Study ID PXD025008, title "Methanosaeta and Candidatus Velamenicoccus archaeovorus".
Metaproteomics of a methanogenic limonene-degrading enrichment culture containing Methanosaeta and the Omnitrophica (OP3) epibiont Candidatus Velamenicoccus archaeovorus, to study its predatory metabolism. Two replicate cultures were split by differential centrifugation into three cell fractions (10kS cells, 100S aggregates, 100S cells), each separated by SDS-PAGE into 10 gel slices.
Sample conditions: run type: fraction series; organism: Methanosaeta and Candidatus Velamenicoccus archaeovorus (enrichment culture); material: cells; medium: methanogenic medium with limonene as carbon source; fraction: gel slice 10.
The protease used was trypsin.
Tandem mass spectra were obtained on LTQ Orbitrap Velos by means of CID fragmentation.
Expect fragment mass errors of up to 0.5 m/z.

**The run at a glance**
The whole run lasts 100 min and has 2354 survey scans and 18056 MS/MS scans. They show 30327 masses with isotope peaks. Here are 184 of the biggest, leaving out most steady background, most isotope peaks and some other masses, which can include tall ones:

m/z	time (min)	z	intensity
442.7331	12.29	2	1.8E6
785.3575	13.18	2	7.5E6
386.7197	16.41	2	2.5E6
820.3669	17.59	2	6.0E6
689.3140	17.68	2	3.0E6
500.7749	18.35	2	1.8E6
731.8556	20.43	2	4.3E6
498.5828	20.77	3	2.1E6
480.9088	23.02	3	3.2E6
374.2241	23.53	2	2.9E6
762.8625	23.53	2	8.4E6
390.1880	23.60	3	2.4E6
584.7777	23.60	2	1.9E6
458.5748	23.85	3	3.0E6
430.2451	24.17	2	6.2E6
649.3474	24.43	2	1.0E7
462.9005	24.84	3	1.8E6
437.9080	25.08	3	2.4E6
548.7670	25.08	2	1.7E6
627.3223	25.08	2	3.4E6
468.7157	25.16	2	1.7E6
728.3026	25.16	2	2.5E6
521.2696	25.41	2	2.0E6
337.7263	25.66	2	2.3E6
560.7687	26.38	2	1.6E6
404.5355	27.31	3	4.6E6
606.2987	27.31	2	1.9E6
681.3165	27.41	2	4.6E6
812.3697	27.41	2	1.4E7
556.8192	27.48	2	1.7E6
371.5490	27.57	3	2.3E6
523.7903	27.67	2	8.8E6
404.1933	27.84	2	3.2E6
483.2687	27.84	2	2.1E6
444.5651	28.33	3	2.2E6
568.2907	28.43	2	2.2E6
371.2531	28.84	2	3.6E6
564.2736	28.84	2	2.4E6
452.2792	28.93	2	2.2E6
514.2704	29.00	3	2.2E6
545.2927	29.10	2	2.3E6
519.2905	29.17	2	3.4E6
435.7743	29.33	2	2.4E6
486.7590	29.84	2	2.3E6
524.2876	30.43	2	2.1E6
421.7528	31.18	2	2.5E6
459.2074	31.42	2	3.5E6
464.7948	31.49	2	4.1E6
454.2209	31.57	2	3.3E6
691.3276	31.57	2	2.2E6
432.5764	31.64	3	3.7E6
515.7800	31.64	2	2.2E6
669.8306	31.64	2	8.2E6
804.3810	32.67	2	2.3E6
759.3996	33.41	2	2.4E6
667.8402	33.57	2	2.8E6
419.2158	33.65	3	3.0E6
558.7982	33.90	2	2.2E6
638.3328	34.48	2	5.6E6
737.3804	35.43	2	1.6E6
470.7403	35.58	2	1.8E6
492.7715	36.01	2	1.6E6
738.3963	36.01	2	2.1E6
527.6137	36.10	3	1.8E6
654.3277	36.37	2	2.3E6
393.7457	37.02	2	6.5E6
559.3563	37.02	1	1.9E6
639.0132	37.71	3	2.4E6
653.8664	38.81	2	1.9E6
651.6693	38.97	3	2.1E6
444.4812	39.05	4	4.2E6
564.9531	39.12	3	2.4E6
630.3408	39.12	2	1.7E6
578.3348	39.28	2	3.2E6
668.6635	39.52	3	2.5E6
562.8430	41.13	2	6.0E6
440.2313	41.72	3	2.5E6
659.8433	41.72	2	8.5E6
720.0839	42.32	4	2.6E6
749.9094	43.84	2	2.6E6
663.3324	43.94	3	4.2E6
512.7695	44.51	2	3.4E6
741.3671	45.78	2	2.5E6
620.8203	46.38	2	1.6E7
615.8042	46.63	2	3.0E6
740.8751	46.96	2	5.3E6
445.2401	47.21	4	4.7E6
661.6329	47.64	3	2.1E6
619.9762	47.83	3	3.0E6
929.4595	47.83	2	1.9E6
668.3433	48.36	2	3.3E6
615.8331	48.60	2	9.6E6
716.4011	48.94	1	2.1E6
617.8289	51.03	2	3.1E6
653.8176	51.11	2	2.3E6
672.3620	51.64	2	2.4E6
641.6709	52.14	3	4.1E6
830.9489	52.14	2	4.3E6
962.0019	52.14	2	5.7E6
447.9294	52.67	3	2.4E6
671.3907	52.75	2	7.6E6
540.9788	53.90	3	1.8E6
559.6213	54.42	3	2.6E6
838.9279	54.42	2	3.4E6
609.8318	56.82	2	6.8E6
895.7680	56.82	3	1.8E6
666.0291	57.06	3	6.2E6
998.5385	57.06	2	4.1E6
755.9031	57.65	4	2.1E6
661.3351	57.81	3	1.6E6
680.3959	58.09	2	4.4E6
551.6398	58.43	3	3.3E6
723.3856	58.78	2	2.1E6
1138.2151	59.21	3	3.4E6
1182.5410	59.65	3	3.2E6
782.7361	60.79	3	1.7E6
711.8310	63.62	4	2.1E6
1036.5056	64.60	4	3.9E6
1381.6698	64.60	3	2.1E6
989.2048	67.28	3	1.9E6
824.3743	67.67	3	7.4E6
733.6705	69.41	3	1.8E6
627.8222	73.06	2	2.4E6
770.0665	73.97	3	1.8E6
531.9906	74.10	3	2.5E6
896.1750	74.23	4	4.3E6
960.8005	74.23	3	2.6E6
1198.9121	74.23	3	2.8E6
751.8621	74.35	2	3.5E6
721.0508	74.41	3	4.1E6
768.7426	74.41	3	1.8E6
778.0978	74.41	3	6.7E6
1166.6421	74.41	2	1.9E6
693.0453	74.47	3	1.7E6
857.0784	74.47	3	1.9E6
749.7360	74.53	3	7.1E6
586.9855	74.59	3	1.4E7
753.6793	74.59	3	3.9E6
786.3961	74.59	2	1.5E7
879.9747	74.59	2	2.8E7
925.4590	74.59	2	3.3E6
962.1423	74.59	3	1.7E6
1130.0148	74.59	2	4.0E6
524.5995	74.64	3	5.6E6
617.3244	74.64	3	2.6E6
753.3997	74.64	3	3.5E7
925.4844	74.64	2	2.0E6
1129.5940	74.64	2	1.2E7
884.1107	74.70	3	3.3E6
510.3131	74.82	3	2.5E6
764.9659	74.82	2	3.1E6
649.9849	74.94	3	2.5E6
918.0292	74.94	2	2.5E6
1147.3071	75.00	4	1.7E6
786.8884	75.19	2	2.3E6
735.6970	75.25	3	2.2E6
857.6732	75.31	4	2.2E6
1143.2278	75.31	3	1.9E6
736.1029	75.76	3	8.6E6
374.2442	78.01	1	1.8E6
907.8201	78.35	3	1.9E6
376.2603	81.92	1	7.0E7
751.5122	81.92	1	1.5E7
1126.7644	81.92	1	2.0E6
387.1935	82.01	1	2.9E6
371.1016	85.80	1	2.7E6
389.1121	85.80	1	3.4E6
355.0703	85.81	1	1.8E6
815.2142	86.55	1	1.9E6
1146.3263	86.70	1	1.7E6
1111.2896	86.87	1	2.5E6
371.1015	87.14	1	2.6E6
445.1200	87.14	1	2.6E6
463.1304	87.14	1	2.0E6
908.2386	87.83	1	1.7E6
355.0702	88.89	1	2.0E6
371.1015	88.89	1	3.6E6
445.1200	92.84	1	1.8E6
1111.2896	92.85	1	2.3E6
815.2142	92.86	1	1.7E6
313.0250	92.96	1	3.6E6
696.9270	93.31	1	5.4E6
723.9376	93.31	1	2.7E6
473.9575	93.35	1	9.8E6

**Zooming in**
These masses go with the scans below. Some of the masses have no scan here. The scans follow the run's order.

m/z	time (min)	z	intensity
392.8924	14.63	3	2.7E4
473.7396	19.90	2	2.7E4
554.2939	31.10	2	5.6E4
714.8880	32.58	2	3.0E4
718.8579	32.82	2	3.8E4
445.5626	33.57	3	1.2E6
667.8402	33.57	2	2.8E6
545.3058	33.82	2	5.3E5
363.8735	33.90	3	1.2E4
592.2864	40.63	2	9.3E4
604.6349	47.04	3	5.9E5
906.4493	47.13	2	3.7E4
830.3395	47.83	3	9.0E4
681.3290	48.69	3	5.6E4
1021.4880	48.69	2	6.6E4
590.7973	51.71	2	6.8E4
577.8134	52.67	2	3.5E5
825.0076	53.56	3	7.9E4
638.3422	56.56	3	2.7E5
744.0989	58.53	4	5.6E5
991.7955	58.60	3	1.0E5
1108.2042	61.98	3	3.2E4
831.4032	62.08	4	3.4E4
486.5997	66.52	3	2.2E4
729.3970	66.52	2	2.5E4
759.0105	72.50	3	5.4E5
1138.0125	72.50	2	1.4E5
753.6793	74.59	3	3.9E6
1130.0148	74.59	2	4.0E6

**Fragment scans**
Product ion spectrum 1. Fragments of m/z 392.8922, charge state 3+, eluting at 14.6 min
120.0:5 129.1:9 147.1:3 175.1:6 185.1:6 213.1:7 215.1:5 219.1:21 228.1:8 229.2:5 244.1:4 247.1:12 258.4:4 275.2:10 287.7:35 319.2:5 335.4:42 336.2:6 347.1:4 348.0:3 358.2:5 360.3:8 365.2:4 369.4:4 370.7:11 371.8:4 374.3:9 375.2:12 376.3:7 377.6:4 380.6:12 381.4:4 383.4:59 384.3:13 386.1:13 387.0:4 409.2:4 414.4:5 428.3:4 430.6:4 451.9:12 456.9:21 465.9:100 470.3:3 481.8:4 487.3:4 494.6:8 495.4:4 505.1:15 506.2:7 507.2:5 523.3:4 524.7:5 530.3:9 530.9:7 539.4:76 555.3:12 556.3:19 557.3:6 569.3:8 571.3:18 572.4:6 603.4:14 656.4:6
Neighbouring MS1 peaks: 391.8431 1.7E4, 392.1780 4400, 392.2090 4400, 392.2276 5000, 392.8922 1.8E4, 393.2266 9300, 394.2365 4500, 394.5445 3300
Putative peptide: VFLKDSPDKK (confidence 99%)
Assigned peaks:
y8 2+: 465.9
y9 2+: 539.4
y5 2+: 287.7
a2: 219.1
y8-H2O 2+: 456.9
b5: 603.4
b2: 247.1
b8 2+: 451.9
y2: 275.2
y1-H2O: 129.1
b3: 360.3
immonium F: 120.0
y4: 487.3
y1: 147.1

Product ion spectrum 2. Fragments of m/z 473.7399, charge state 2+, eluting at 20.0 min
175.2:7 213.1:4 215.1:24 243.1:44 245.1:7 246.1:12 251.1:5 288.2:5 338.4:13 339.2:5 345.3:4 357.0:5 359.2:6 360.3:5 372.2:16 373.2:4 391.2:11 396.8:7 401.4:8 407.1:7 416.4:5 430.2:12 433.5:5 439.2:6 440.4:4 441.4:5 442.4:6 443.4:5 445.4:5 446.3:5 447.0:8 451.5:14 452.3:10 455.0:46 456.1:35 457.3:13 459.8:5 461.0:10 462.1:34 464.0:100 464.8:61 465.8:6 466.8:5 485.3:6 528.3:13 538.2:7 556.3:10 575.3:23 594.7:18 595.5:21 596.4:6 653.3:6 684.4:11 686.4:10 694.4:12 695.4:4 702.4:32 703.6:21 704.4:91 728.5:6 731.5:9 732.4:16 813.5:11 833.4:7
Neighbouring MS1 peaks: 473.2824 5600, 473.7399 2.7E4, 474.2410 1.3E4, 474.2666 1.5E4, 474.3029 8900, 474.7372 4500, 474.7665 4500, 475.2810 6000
Putative peptide: LEEIAKED (confidence 99%)
Assigned peaks:
y6: 704.4
b2: 243.1
y4: 462.1
a2: 215.1
y5: 575.3
b3: 372.2
b6: 684.4
b7: 813.5
y3: 391.2
b5: 556.3
y6-H2O: 686.4
y2-H2O: 245.1
y7: 833.4
b4: 485.3
y5 2+: 288.2

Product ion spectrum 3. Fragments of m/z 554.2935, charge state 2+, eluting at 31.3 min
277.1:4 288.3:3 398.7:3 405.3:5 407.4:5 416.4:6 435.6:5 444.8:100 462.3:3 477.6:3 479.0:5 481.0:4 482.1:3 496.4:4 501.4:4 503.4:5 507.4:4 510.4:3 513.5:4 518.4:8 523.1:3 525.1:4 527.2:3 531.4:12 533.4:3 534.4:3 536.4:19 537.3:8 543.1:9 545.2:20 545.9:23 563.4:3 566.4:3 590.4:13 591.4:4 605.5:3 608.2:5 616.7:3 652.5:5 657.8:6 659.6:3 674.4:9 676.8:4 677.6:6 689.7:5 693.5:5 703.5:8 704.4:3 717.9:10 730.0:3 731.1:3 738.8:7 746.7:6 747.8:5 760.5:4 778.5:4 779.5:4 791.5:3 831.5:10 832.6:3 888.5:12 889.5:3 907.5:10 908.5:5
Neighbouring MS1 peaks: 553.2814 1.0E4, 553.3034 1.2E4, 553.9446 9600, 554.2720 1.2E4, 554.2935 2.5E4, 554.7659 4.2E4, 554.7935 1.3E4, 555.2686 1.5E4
Putative peptide: FEQLSSQIR (confidence 95%)
Assigned peaks:
precursor-H2O 2+: 545.2
y5: 590.4
y7: 831.5
b6-H2O: 674.4
b4: 518.4
y6: 703.5
y4: 503.4
b3: 405.3
b2: 277.1
y5 M+1: 591.4
b4-NH3: 501.4
y7 M+1: 832.6
y6 M+1: 704.4
b5: 605.5
y2: 288.3

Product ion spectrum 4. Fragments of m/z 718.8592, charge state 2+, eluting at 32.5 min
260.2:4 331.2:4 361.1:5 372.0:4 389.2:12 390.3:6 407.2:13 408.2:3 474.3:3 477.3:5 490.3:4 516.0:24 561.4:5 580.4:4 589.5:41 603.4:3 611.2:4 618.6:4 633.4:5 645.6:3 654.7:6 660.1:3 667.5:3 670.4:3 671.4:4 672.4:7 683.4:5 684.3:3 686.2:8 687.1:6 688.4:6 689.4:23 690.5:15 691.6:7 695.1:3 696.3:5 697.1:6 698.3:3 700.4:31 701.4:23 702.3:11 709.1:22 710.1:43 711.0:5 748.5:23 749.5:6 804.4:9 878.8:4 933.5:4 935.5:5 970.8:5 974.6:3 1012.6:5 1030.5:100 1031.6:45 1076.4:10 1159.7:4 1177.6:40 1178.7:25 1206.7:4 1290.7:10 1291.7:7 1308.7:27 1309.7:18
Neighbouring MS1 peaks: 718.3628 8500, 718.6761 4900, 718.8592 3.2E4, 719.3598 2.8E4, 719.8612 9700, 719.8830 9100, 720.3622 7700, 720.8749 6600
Putative peptide: KMFPEDQAETLK (confidence 99%)
Assigned peaks:
y9: 1030.5
y9 M+1: 1031.6
precursor-H2O 2+: 710.1
y10 2+ or b10 2+: 589.5
y10: 1177.6
y11: 1308.7
y10 M+1: 1178.7
y9 2+: 516.0
b6: 748.5
y6: 689.4
y11 M+1: 1309.7
b3: 407.2
b3-H2O: 389.2
b11: 1290.7
b9: 1076.4
y7: 804.4
y6-NH3: 672.4
b11 M+1: 1291.7
b6 M+1: 749.5
y5: 561.4
y9-H2O: 1012.6
b5: 633.4
y6-H2O: 671.4
y8: 933.5
y4: 490.3
b3 M+1: 408.2

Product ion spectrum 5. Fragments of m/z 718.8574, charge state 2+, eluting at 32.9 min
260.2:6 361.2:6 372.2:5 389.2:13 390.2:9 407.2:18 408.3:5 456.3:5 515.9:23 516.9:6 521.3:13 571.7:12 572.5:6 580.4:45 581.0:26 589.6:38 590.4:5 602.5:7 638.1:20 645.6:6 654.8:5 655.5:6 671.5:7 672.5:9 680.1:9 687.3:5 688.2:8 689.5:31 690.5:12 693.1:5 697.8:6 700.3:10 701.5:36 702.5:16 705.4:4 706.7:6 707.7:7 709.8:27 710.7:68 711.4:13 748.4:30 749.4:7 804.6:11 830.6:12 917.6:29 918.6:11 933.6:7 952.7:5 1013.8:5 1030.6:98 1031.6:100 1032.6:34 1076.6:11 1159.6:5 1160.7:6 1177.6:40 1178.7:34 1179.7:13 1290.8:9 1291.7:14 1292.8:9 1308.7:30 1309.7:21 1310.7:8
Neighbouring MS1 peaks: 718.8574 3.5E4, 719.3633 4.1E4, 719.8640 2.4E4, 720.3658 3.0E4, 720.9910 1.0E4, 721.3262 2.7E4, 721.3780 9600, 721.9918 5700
Same precursor as scan 4 and at about the same time. Shared peaks include that scan's b11, y6, y7, y8, y9, y9 2+, y10 and y11.
Putative peptide: KMFPEDQAETLK (confidence 99%)
Assigned peaks:
y9: 1030.6
y10-H2O 2+ or b10-H2O 2+: 580.4
y10: 1177.6
y10 2+ or b10 2+: 589.6
y10 M+1: 1178.7
y6: 689.5
y11: 1308.7
b6: 748.4
precursor-H2O 2+: 709.8
y9 2+: 515.9
y11 M+1: 1309.7
b3: 407.2
y11-NH3: 1291.7
b3-H2O: 389.2
y6 M+1: 690.5
y7: 804.6
b9: 1076.6
b11: 1290.8
y11-NH3 M+1: 1292.8
b6 M+1: 749.4
y6-H2O: 671.5
y8: 933.6
y3: 361.2
b3 M+1: 408.3

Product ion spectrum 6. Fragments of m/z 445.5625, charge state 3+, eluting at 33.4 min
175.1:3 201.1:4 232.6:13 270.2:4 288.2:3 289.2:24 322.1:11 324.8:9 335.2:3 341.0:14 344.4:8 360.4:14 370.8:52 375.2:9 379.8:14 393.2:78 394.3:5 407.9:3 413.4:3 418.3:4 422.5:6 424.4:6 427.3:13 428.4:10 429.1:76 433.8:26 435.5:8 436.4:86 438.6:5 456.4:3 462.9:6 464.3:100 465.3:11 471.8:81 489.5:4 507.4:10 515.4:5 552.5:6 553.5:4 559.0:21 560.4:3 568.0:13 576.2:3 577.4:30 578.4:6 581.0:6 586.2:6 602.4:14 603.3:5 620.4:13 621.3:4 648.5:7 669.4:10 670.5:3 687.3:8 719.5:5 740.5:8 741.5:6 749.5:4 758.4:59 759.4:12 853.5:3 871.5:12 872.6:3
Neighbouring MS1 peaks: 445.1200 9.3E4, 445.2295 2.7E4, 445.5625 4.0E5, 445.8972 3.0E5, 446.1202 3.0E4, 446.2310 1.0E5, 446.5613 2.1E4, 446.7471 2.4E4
Putative peptide: LSANEATAIAAM[Oxidation]R (confidence 99%)
Assigned peaks:
y4: 464.3
b9 2+: 436.4
b10 2+: 471.8
y3: 393.2
b8: 758.4
b8-H2O 2+: 370.8
y5: 577.4
y5 2+: 289.2
y11-H2O 2+: 559.0
y12-H2O 2+: 602.4
b8 2+: 379.8
b9-H2O 2+: 427.3
y11 2+: 568.0
y4 2+: 232.6
b8 M+1: 759.4
b9: 871.5
y4 M+1: 465.3
y2: 322.1
b11 2+: 507.4
b7-H2O: 669.4
y6 2+: 324.8
y7 2+ or y3-H2O: 375.2
b7 2+: 344.4
b7: 687.3
y6: 648.5
b12 2+: 581.0
y5 M+1: 578.4
y3 M+1: 394.3
b5: 515.4
b2: 201.1
y7: 749.5
b7-H2O 2+: 335.2
b9-H2O: 853.5
b7-H2O M+1: 670.5
y5-NH3: 560.4
b9 M+1: 872.6
y1: 175.1

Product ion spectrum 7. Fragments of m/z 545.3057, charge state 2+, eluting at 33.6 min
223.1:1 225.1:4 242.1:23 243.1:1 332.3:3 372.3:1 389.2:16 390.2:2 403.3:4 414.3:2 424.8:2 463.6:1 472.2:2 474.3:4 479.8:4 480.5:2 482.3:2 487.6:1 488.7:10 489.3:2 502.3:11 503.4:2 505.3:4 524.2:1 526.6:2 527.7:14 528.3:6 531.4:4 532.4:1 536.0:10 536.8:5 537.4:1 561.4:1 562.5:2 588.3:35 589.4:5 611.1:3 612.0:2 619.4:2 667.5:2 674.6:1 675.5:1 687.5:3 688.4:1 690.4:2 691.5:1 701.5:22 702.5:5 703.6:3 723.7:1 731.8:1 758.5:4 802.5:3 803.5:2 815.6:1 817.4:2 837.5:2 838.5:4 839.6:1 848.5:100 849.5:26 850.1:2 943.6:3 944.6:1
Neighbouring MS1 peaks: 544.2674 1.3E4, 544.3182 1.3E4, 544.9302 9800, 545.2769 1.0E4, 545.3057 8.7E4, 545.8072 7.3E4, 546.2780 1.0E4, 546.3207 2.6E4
Putative peptide: IQFLGQAGQK (confidence 99%)
Assigned peaks:
y8: 848.5
y6: 588.3
y8 M+1: 849.5
b2: 242.1
y7: 701.5
b3: 389.2
b4: 502.3
y9 2+: 488.7
precursor-H2O 2+: 536.0
y6 M+1: 589.4
y7 M+1: 702.5
b2-NH3: 225.1
y4: 403.3
a4: 474.3
b7: 758.5
b9: 943.6
b6: 687.5
y3: 332.3
y8 2+: 424.8
b4 M+1: 503.4
b3 M+1: 390.2
b6 M+1: 688.4
b9 M+1: 944.6

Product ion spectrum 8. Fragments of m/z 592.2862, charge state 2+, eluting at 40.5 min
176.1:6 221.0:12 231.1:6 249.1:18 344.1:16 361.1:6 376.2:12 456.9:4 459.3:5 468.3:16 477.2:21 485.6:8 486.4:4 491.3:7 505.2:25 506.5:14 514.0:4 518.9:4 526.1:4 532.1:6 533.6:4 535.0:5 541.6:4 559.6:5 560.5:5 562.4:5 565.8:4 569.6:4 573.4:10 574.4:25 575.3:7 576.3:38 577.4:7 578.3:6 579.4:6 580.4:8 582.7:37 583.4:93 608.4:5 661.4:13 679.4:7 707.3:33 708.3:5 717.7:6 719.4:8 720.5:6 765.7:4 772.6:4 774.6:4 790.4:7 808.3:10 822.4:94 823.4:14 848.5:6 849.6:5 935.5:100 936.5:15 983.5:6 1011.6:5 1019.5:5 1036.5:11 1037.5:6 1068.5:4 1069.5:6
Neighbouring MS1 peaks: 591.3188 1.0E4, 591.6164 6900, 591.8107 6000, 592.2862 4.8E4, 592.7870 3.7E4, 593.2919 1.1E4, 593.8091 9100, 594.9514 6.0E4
Putative peptide: FTIDMAETQK (confidence 99%)
Assigned peaks:
y8: 935.5
y7: 822.4
precursor-H2O 2+: 583.4
y5: 576.3
y6: 707.3
y4: 505.2
b4: 477.2
b2: 249.1
y8 2+: 468.3
b3-H2O: 344.1
y8 M+1: 936.5
y7 M+1: 823.4
b6-H2O: 661.4
a2: 221.0
y3: 376.2
y9: 1036.5
b7: 808.3
b6: 679.4
b7-H2O: 790.4
y5 M+1: 577.4
b2-H2O: 231.1
b9: 1037.5
b5: 608.4
y6 M+1: 708.3

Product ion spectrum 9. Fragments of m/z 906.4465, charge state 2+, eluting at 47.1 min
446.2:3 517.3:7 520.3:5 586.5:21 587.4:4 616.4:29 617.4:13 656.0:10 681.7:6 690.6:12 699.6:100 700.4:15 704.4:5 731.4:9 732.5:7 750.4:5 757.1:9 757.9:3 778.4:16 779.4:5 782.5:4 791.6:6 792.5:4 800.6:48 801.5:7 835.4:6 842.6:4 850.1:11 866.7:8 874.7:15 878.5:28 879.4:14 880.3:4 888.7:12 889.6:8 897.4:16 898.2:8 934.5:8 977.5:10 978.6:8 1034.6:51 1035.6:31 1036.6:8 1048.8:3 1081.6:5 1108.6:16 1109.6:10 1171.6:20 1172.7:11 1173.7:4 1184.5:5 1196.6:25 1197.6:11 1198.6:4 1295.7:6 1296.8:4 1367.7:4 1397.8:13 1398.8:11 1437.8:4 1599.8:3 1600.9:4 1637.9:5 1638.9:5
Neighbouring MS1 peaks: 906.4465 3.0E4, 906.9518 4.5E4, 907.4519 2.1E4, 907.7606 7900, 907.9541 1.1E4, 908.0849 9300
Putative peptide: IVSDPEHGVFDVAAAER (confidence 99%)
Assigned peaks:
y13 2+: 699.6
y10: 1034.6
y15 2+: 800.6
y10 M+1: 1035.6
y6: 616.4
y8: 878.5
b11: 1196.6
y11 2+: 586.5
y11: 1171.6
b7: 778.4
precursor-H2O 2+: 897.4
y8 M+1: 879.4
y13: 1397.8
y6 M+1: 617.4
y13-H2O 2+: 690.6
b11 M+1: 1197.6
y11 M+1: 1172.7
y16 2+: 850.1
y13 M+1: 1398.8
y9: 977.5
y7: 731.4
y14 2+: 757.1
b9: 934.5
y9 M+1: 978.6
y5: 517.3
b8: 835.4
b12: 1295.7
b10: 1081.6
a7: 750.4
b7 M+1: 779.4
b16: 1637.9
b16 M+1: 1638.9
b12 M+1: 1296.8
y15 M+1: 1600.9
b14: 1437.8
y4: 446.2
y15: 1599.8

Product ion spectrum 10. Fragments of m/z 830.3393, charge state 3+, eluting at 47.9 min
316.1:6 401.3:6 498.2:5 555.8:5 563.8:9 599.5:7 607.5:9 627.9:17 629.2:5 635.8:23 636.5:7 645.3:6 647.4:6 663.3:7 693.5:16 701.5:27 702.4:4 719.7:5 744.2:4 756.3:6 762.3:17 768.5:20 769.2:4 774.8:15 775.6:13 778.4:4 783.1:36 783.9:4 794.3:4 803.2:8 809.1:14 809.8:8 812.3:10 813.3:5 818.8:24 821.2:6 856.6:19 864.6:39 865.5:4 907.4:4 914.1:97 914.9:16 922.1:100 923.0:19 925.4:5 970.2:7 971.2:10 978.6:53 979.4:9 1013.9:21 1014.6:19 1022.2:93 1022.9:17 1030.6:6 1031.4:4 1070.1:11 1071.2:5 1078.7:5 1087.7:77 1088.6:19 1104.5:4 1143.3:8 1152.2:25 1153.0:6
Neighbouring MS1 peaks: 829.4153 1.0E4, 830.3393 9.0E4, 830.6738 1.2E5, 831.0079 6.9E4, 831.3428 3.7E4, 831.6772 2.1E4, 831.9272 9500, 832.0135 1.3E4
Putative peptide: GEEMSIDYYMGSPM[Oxidation]ASEGHPER (confidence 65%) or GEEMSIDYYM[Oxidation]GSPMASEGHPER (confidence 35%)
Assigned peaks, taking the likeliest candidate:
y16 2+: 922.1
y18 2+: 1022.2
y19 2+: 1087.7
y17 2+: 978.6
y15 2+: 864.6
y14 2+: 783.1
y13 2+: 701.5
y20 2+: 1152.2
y12 2+: 635.8
y20 3+: 768.5
b7: 762.3
y10 2+: 563.8
y11 2+: 607.5
y3: 401.3
b6: 647.4
b3: 316.1
b8: 925.4
b6-H2O: 629.2
b7-H2O: 744.2
b8-H2O: 907.4

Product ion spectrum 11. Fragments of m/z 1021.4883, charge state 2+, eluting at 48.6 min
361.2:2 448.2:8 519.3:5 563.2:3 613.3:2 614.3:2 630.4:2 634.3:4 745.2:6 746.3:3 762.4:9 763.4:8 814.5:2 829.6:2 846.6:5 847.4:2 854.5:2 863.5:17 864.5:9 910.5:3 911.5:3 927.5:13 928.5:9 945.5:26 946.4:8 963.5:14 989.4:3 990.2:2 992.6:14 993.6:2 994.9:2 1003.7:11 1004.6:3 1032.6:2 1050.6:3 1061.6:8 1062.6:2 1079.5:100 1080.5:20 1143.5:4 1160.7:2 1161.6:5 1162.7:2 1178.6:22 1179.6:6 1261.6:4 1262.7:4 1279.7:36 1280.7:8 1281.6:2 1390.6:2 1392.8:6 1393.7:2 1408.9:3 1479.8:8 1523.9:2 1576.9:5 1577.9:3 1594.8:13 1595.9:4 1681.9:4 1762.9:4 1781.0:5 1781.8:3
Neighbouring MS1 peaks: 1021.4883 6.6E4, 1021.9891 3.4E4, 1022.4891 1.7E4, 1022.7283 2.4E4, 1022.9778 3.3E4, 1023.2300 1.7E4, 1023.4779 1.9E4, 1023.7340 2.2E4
Putative peptide: GYNIDSLTVSETQDASVSR (confidence 99%)
Assigned peaks:
y10: 1079.5
y12: 1279.7
b9-H2O: 945.5
y11: 1178.6
y10 M+1: 1080.5
y8: 863.5
y9: 992.6
b9: 963.5
y15 or b15: 1594.8
y7: 762.4
b8: 864.5
b12: 1280.7
b7: 763.4
y10-H2O: 1061.6
y14: 1479.8
y13: 1392.8
b11: 1179.6
y5: 519.3
y6: 634.3
b17-H2O: 1762.9
y12-H2O: 1261.6
b16: 1681.9
b10: 1050.6
b5: 563.2
y17 2+: 911.5
y13 M+1: 1393.7
y9 M+1: 993.6
y3: 361.2
y16 2+: 854.5
b10-H2O: 1032.6
b14: 1523.9
b12 M+1: 1281.6

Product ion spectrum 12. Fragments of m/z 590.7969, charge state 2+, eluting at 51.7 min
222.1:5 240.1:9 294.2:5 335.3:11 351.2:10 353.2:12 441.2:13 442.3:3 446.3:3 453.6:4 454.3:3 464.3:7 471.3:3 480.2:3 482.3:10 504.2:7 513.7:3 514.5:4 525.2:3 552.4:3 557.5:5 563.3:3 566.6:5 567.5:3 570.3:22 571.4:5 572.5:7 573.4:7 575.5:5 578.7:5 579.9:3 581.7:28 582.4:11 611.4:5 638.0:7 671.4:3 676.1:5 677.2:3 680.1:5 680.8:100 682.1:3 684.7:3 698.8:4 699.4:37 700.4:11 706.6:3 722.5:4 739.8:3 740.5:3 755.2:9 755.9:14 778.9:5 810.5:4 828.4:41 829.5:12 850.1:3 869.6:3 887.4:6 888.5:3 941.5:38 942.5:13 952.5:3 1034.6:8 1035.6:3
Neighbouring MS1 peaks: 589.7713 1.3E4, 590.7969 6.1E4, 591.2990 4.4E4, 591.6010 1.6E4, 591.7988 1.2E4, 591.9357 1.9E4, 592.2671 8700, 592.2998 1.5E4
Putative peptide: [Gln->pyro-Glu]-QKLEEEFFK (confidence 99%)
Assigned peaks:
y6: 828.4
y7: 941.5
y5: 699.4
precursor-H2O 2+: 581.7
y4: 570.3
y7 M+1: 942.5
y3: 441.2
y6 M+1: 829.5
b3: 353.2
y5 M+1: 700.4
b3-H2O: 335.3
b4: 482.3
b2: 240.1
b8: 1034.6
b4-H2O: 464.3
b7: 887.4
b5: 611.4
y4 M+1: 571.4
y2: 294.2
b2-H2O: 222.1
y6-H2O: 810.5
b6-H2O: 722.5
b6: 740.5
a4: 454.3
b8 M+1: 1035.6
b7 M+1: 888.5
y4-H2O: 552.4
y3 M+1: 442.3

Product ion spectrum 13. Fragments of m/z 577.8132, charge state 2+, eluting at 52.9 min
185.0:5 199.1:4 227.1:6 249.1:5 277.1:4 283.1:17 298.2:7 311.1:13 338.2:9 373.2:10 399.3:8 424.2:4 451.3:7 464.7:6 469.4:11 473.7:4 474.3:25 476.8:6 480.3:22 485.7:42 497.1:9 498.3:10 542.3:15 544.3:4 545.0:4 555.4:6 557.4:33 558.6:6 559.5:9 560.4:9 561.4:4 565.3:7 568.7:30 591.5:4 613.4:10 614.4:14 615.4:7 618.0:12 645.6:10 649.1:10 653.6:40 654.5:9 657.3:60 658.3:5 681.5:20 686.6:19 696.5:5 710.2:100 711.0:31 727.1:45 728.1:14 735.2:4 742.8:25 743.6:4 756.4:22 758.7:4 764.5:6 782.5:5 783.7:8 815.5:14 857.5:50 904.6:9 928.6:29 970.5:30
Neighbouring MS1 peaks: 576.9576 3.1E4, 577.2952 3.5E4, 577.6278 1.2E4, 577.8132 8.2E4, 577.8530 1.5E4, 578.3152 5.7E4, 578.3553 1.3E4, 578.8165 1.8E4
Putative peptide: AIITVDGFYR (confidence 99%)
Assigned peaks:
y5: 657.3
y7: 857.5
y8 2+: 485.7
y8: 970.5
precursor-H2O 2+: 568.7
b5-H2O: 480.3
y6: 756.4
y4: 542.3
b5: 498.3
b6: 613.4
y2: 338.2
b4: 399.3
b3: 298.2
y8-H2O 2+: 476.8
y5 M+1: 658.3
b2: 185.0

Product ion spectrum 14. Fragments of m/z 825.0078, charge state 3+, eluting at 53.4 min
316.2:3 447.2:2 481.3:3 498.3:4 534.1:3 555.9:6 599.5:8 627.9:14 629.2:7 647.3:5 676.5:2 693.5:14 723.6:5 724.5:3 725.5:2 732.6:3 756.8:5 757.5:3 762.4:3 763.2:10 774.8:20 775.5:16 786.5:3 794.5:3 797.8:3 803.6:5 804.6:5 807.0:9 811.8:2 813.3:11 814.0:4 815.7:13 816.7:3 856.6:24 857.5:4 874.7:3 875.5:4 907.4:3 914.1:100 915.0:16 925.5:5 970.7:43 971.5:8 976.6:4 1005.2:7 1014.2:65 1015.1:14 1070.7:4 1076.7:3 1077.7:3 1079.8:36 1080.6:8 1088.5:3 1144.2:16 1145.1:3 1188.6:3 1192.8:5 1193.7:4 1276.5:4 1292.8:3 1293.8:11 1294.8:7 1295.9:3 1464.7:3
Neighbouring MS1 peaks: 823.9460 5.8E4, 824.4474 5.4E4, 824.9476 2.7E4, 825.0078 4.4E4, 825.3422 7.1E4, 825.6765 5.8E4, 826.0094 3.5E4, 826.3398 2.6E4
Putative peptide: GEEMSIDYYMGSPMASEGHPER (confidence 99%)
Assigned peaks:
y16 2+: 914.1
y18 2+: 1014.2
y17 2+: 970.7
y19 2+: 1079.8
y15 2+: 856.6
y14 2+: 774.8
y20 2+: 1144.2
y12 2+: 627.9
y13 2+: 693.5
y20 3+: 763.2
y11 2+: 599.5
b6-H2O: 629.2
y10 2+: 555.9
b6: 647.3
b8: 925.5
b11: 1276.5
b16 2+: 875.5
b5: 534.1
b9: 1088.5
b8-H2O: 907.4
b7: 762.4
b3: 316.2
b4: 447.2

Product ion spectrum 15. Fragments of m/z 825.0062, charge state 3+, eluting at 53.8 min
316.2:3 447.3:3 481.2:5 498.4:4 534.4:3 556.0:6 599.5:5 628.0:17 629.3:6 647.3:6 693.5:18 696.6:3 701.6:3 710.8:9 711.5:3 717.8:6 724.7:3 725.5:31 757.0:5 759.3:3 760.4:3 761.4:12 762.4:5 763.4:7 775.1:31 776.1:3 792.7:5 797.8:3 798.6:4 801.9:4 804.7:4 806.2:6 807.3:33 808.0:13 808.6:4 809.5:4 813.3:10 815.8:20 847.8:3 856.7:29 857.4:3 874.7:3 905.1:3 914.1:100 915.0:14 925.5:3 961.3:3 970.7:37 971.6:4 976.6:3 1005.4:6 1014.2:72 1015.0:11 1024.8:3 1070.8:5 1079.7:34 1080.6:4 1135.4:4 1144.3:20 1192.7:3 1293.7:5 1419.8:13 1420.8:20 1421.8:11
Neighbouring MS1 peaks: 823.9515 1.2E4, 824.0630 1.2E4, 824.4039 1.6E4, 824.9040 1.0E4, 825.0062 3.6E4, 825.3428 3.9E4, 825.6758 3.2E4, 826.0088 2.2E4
Same precursor as scan 14 and at about the same time. Shared peaks include scan 14's y13 2+, y14 2+, y15 2+, y16 2+, y17 2+, y18 2+, y19 2+ and y20 2+.
Putative peptide: GEEMSIDYYMGSPMASEGHPER (confidence 99%)
Assigned peaks:
y16 2+: 914.1
y18 2+: 1014.2
y17 2+: 970.7
y19 2+: 1079.7
y14 2+: 775.1
y15 2+: 856.7
y20 2+: 1144.3
y13 2+: 693.5
y12 2+: 628.0
b6: 647.3
b6-H2O: 629.3
y11 2+: 599.5
b5: 534.4
b3: 316.2
b4: 447.3
b8: 925.5

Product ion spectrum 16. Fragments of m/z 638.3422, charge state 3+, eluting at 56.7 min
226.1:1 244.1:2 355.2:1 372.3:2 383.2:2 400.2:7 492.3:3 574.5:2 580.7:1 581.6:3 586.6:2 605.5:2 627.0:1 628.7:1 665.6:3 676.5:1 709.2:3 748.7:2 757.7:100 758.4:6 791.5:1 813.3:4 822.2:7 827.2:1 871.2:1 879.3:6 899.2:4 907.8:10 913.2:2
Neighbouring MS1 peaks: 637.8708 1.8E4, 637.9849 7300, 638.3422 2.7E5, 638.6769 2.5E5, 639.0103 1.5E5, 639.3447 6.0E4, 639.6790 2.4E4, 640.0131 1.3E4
Putative peptide: VGNEPSPELAKDAIAFVR (confidence 99%)
Assigned peaks:
y14 2+: 757.7
y17 2+: 907.8
b4: 400.2
y15 2+: 822.2
y16 2+: 879.3
y13 2+: 709.2
y4: 492.3
y12 2+: 665.6
y16 3+: 586.6
y5: 605.5

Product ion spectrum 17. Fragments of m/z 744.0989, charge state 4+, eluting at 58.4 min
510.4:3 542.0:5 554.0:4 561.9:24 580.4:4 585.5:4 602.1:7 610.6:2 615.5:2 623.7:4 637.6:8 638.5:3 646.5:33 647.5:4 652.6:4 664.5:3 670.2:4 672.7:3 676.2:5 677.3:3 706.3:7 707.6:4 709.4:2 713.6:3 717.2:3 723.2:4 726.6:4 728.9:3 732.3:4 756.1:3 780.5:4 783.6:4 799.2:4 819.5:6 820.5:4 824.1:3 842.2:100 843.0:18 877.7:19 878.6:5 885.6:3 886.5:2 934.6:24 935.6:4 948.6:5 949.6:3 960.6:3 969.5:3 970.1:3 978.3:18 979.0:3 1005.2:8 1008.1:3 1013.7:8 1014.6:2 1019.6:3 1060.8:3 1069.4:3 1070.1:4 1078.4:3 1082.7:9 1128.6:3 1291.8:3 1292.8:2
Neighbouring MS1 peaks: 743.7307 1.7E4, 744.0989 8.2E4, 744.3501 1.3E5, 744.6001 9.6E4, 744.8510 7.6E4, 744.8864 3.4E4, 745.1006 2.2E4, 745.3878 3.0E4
Putative peptide: KLGDEYLEASNAPEEERDFAEYELR (confidence 99%)
Assigned peaks:
y13 2+: 842.2
b12 2+: 646.5
y13 3+: 561.9
y15 2+: 934.6
y14 2+: 877.7
y16 2+: 978.3
y17 2+: 1013.7
b6: 706.3
b7: 819.5
b8: 948.6
y6: 780.5
b7 M+1: 820.5
y4: 580.4
b9: 1019.6
b12: 1291.8
b8 M+1: 949.6
y5: 709.4
b12 M+1: 1292.8

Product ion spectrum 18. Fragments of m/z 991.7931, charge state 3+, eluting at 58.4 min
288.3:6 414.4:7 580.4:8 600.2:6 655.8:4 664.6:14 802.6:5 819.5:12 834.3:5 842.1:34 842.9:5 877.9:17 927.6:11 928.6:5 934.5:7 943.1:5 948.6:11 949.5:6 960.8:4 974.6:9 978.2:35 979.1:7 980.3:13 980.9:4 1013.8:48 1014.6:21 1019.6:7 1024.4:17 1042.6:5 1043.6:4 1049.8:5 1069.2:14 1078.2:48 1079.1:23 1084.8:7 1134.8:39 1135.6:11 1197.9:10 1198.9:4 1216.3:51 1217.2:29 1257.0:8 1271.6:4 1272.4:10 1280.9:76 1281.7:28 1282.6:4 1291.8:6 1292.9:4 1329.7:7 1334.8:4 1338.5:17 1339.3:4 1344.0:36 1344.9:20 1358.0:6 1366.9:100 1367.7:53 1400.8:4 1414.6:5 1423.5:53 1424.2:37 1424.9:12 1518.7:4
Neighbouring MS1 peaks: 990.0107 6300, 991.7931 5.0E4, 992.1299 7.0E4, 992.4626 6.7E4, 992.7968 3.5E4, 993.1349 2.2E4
The same neutral mass as scan 17, in a different charge state and at about the same time. The peaks in common include that scan's b9, b12, y4, y13 2+, y14 2+, y15 2+, y16 2+ and y17 2+.
Putative peptide: KLGDEYLEASNAPEEERDFAEYELR (confidence 99%)
Assigned peaks:
y23 2+: 1366.9
y21 2+: 1280.9
y24 2+: 1423.5
y20 2+: 1216.3
y18 2+: 1078.2
y17 2+: 1013.8
y19 2+: 1134.8
b23 2+: 1344.0
y16 2+: 978.2
y13 2+: 842.1
y14 2+: 877.9
b18 2+ or y8-H2O: 1024.4
y22 2+: 1338.5
y18-H2O 2+: 1069.2
y10 2+: 664.6
b7: 819.5
y7: 927.6
b8: 948.6
b21 2+: 1197.9
y4: 580.4
y15 2+: 934.5
b4: 414.4
b9: 1019.6
y2: 288.3
b8 M+1: 949.5
b12: 1291.8
y7 M+1: 928.6
y8: 1042.6
b12 M+1: 1292.9
b23-H2O 2+: 1334.8
y21-H2O 2+: 1271.6

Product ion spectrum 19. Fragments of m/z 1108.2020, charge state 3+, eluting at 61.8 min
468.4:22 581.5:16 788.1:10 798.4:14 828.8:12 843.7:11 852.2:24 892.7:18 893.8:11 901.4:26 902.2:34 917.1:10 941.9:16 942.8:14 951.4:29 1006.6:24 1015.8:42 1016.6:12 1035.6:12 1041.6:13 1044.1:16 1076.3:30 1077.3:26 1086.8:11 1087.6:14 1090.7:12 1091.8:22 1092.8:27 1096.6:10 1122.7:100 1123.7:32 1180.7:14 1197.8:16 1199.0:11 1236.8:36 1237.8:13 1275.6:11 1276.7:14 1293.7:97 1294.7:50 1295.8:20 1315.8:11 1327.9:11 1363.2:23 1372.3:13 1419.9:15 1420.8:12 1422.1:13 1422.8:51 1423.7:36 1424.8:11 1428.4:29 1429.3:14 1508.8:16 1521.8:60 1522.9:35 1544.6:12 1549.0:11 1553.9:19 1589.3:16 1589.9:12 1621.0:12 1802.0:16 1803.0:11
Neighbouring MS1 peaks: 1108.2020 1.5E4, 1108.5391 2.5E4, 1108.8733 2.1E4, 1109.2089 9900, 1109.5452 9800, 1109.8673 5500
Putative peptide: QVQELAEKN[Deamidated]GVDFDGAVVEGNPSDEIISYAK (confidence 90%)
Assigned peaks:
y10: 1122.7
y12: 1293.7
y14: 1521.8
y13: 1422.8
y12 M+1: 1294.7
b19 2+: 1015.8
y11: 1236.8
y13 M+1: 1423.7
y14 M+1: 1522.9
y10 M+1: 1123.7
b18 2+: 951.4
b27 2+: 1428.4
b16 2+: 852.2
y4: 468.4
b17-H2O 2+: 892.7
b20 2+: 1044.1
b11: 1197.8
b17: 1802.0
y5: 581.5
y12-NH3: 1276.7
b7: 798.4
b11-NH3: 1180.7
y11 M+1: 1237.8
b9: 1041.6
y15: 1621.0
b29-H2O 2+: 1544.6
b17 M+1: 1803.0
y25 2+: 1327.9
b11 M+1: 1199.0
b14 2+: 788.1

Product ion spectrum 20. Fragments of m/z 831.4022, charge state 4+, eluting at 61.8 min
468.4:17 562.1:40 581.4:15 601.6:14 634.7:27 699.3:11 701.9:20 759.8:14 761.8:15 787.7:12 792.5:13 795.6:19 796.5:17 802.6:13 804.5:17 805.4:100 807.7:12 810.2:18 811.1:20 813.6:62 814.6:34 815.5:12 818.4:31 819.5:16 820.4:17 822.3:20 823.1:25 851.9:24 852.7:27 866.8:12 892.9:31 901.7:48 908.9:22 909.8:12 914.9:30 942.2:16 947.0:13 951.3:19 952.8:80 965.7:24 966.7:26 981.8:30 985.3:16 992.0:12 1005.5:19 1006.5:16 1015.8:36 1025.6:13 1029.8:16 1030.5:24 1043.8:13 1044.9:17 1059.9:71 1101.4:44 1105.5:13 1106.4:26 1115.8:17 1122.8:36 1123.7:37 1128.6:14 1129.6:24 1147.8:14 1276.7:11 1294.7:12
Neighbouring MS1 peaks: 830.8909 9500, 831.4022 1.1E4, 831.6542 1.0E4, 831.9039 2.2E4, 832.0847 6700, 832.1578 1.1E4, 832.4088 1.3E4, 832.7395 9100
The same neutral mass as scan 19, at another charge and at about the same time. Shared peaks include scan 19's b16 2+, b18 2+, b19 2+, y5 and y10.
Putative peptide: QVQELAEKN[Deamidated]GVDFDGAVVEGNPSDEIISYAK (confidence 75%) or Q[Deamidated]VQELAEKNGVDFDGAVVEGNPSDEIISYAK (confidence 5%)
Assigned peaks, taking the likeliest candidate:
b17 2+: 901.7
b21 2+: 1101.4
y10 2+: 562.1
y10: 1122.8
b19 2+: 1015.8
b16 2+: 851.9
y15 2+: 811.1
b18 2+: 951.3
y5: 581.4
y10-NH3: 1105.5
y9: 1025.6
y27 3+: 947.0

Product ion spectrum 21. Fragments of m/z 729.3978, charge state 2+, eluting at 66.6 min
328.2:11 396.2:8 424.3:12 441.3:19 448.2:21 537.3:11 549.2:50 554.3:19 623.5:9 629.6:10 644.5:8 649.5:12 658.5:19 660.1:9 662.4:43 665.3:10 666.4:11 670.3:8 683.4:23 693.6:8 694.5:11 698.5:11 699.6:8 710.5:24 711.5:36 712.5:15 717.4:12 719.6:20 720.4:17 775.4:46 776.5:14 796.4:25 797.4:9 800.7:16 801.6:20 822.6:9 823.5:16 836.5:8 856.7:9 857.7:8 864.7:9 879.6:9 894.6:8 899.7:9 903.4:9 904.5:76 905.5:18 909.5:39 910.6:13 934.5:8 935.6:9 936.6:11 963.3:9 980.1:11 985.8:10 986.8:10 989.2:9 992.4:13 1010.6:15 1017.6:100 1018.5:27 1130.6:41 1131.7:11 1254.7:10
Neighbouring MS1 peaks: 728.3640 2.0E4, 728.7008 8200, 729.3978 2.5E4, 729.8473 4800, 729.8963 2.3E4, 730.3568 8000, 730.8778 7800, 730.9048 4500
Putative peptide: AAGQILELLTDEGK (confidence 99%)
Assigned peaks:
y9: 1017.6
y8: 904.5
y5: 549.2
y7: 775.4
y6: 662.4
y10: 1130.6
b9: 909.5
y9 M+1: 1018.5
b8: 796.4
b7: 683.4
y4: 448.2
y12 2+: 658.5
b6: 554.3
b5: 441.3
y8 M+1: 905.5
precursor-H2O 2+: 720.4
b10: 1010.6
y7 M+1: 776.5
b9 M+1: 910.6
b5-NH3: 424.3
b6-NH3: 537.3
y10 M+1: 1131.7
b4: 328.2
b7-NH3: 666.4
b12: 1254.7
b8 M+1: 797.4

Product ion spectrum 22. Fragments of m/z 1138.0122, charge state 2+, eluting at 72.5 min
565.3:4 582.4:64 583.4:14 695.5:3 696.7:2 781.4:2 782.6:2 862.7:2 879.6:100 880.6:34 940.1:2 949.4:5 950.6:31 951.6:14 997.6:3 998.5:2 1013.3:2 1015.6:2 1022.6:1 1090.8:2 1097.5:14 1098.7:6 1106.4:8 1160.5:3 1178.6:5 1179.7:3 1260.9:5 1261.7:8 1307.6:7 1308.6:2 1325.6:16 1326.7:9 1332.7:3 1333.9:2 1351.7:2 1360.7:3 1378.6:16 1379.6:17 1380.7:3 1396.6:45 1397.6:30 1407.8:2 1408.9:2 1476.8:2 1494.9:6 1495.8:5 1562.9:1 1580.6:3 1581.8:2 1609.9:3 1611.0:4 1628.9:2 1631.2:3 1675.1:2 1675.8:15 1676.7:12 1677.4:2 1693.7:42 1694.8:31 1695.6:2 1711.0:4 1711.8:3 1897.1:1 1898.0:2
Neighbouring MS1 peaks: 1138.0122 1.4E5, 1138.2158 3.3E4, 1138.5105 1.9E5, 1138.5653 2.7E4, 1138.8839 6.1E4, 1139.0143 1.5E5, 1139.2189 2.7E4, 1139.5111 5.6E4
Putative peptide: YSQWTDSM[Oxidation]YFAPSIPYFR (confidence 99%)
Assigned peaks:
y7: 879.6
y4: 582.4
b11: 1396.6
b14: 1693.7
y7 M+1: 880.6
y8: 950.6
b14 M+1: 1694.8
b11 M+1: 1397.6
b11-NH3: 1379.6
b11-H2O: 1378.6
b10: 1325.6
b14-H2O: 1675.8
y9: 1097.5
y4 M+1: 583.4
y8 M+1: 951.6
b10 M+1: 1326.7
b10-H2O: 1307.6
y12: 1494.9
y12 M+1: 1495.8
b9: 1178.6
y14: 1711.0
b8-H2O: 997.6
y5: 695.5
b9 M+1: 1179.7
b13: 1580.6
b11-NH3 M+1: 1380.7
y14 M+1: 1711.8
b9-H2O: 1160.5
y13: 1609.9
y11: 1407.8
b6: 781.4
y11 M+1: 1408.9
b13 M+1: 1581.8
y5 M+1: 696.7

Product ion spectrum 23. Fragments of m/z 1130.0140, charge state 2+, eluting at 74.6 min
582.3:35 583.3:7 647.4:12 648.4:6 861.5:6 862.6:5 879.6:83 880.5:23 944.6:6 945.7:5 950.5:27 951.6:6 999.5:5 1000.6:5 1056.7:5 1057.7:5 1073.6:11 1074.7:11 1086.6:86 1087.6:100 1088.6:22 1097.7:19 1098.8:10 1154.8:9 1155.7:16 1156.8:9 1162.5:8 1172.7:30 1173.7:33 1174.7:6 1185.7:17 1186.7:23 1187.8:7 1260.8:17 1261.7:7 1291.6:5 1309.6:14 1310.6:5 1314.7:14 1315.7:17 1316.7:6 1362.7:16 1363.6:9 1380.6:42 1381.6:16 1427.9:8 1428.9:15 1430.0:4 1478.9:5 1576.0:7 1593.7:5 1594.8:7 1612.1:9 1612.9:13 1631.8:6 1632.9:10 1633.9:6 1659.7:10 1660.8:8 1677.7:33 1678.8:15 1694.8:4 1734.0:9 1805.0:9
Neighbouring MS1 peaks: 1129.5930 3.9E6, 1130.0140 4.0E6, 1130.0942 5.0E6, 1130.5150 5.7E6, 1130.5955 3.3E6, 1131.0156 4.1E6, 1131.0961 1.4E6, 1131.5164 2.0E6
Relative to scan 22, this peptide measures about 16.00 Da lighter. The peaks in common include scan 22's y4, y7, y8 and y9. Moved by the same mass: that scan's b9 to 1162.5, b10 to 1309.6, b11 to 1380.6, b14 to 1677.7, y12 to 1478.9.
Putative peptide: YSQWTDSMYFAPSIPYFR (confidence 90%)
Assigned peaks:
y7: 879.6
b11: 1380.6
y4: 582.3
b14: 1677.7
y8: 950.5
y7 M+1: 880.5
y9: 1097.7
y10: 1260.8
b11 M+1: 1381.6
b14 M+1: 1678.8
b10: 1309.6
y9 M+1: 1098.8
b14-H2O: 1659.7
b9: 1162.5
y10 M+1: 1261.7
y4 M+1: 583.3
y7-H2O: 861.5
y8 M+1: 951.6
b8: 999.5
b10 M+1: 1310.6
b10-H2O: 1291.6
y12: 1478.9
y13: 1593.7
y14: 1694.8

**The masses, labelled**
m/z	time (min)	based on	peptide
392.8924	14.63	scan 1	VFLKDSPDKK
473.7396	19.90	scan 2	LEEIAKED
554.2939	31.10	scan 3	FEQLSSQIR
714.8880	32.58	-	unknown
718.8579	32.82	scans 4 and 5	KMFPEDQAETLK
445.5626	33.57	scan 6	LSANEATAIAAM[Oxidation]R
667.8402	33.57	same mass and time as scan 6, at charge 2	LSANEATAIAAM[Oxidation]R
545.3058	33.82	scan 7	IQFLGQAGQK
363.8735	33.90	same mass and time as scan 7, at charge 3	IQFLGQAGQK
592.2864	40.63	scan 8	FTIDMAETQK
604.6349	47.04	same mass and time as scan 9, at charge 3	IVSDPEHGVFDVAAAER
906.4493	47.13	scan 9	IVSDPEHGVFDVAAAER
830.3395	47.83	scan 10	GEEMSIDYYMGSPM[Oxidation]ASEGHPER (site uncertain)
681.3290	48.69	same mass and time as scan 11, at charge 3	GYNIDSLTVSETQDASVSR
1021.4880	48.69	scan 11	GYNIDSLTVSETQDASVSR
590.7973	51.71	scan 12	[Gln->pyro-Glu]-QKLEEEFFK
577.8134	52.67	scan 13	AIITVDGFYR
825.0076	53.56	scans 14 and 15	GEEMSIDYYMGSPMASEGHPER
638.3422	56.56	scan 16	VGNEPSPELAKDAIAFVR
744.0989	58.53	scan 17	KLGDEYLEASNAPEEERDFAEYELR
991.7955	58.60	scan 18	KLGDEYLEASNAPEEERDFAEYELR
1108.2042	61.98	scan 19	QVQELAEKN[Deamidated]GVDFDGAVVEGNPSDEIISYAK
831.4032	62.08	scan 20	QVQELAEKN[Deamidated]GVDFDGAVVEGNPSDEIISYAK (uncertain)
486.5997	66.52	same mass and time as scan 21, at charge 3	AAGQILELLTDEGK
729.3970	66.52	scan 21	AAGQILELLTDEGK
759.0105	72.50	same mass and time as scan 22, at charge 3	YSQWTDSM[Oxidation]YFAPSIPYFR
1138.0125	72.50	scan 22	YSQWTDSM[Oxidation]YFAPSIPYFR
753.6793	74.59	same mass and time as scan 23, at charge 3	YSQWTDSMYFAPSIPYFR
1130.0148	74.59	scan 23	YSQWTDSMYFAPSIPYFR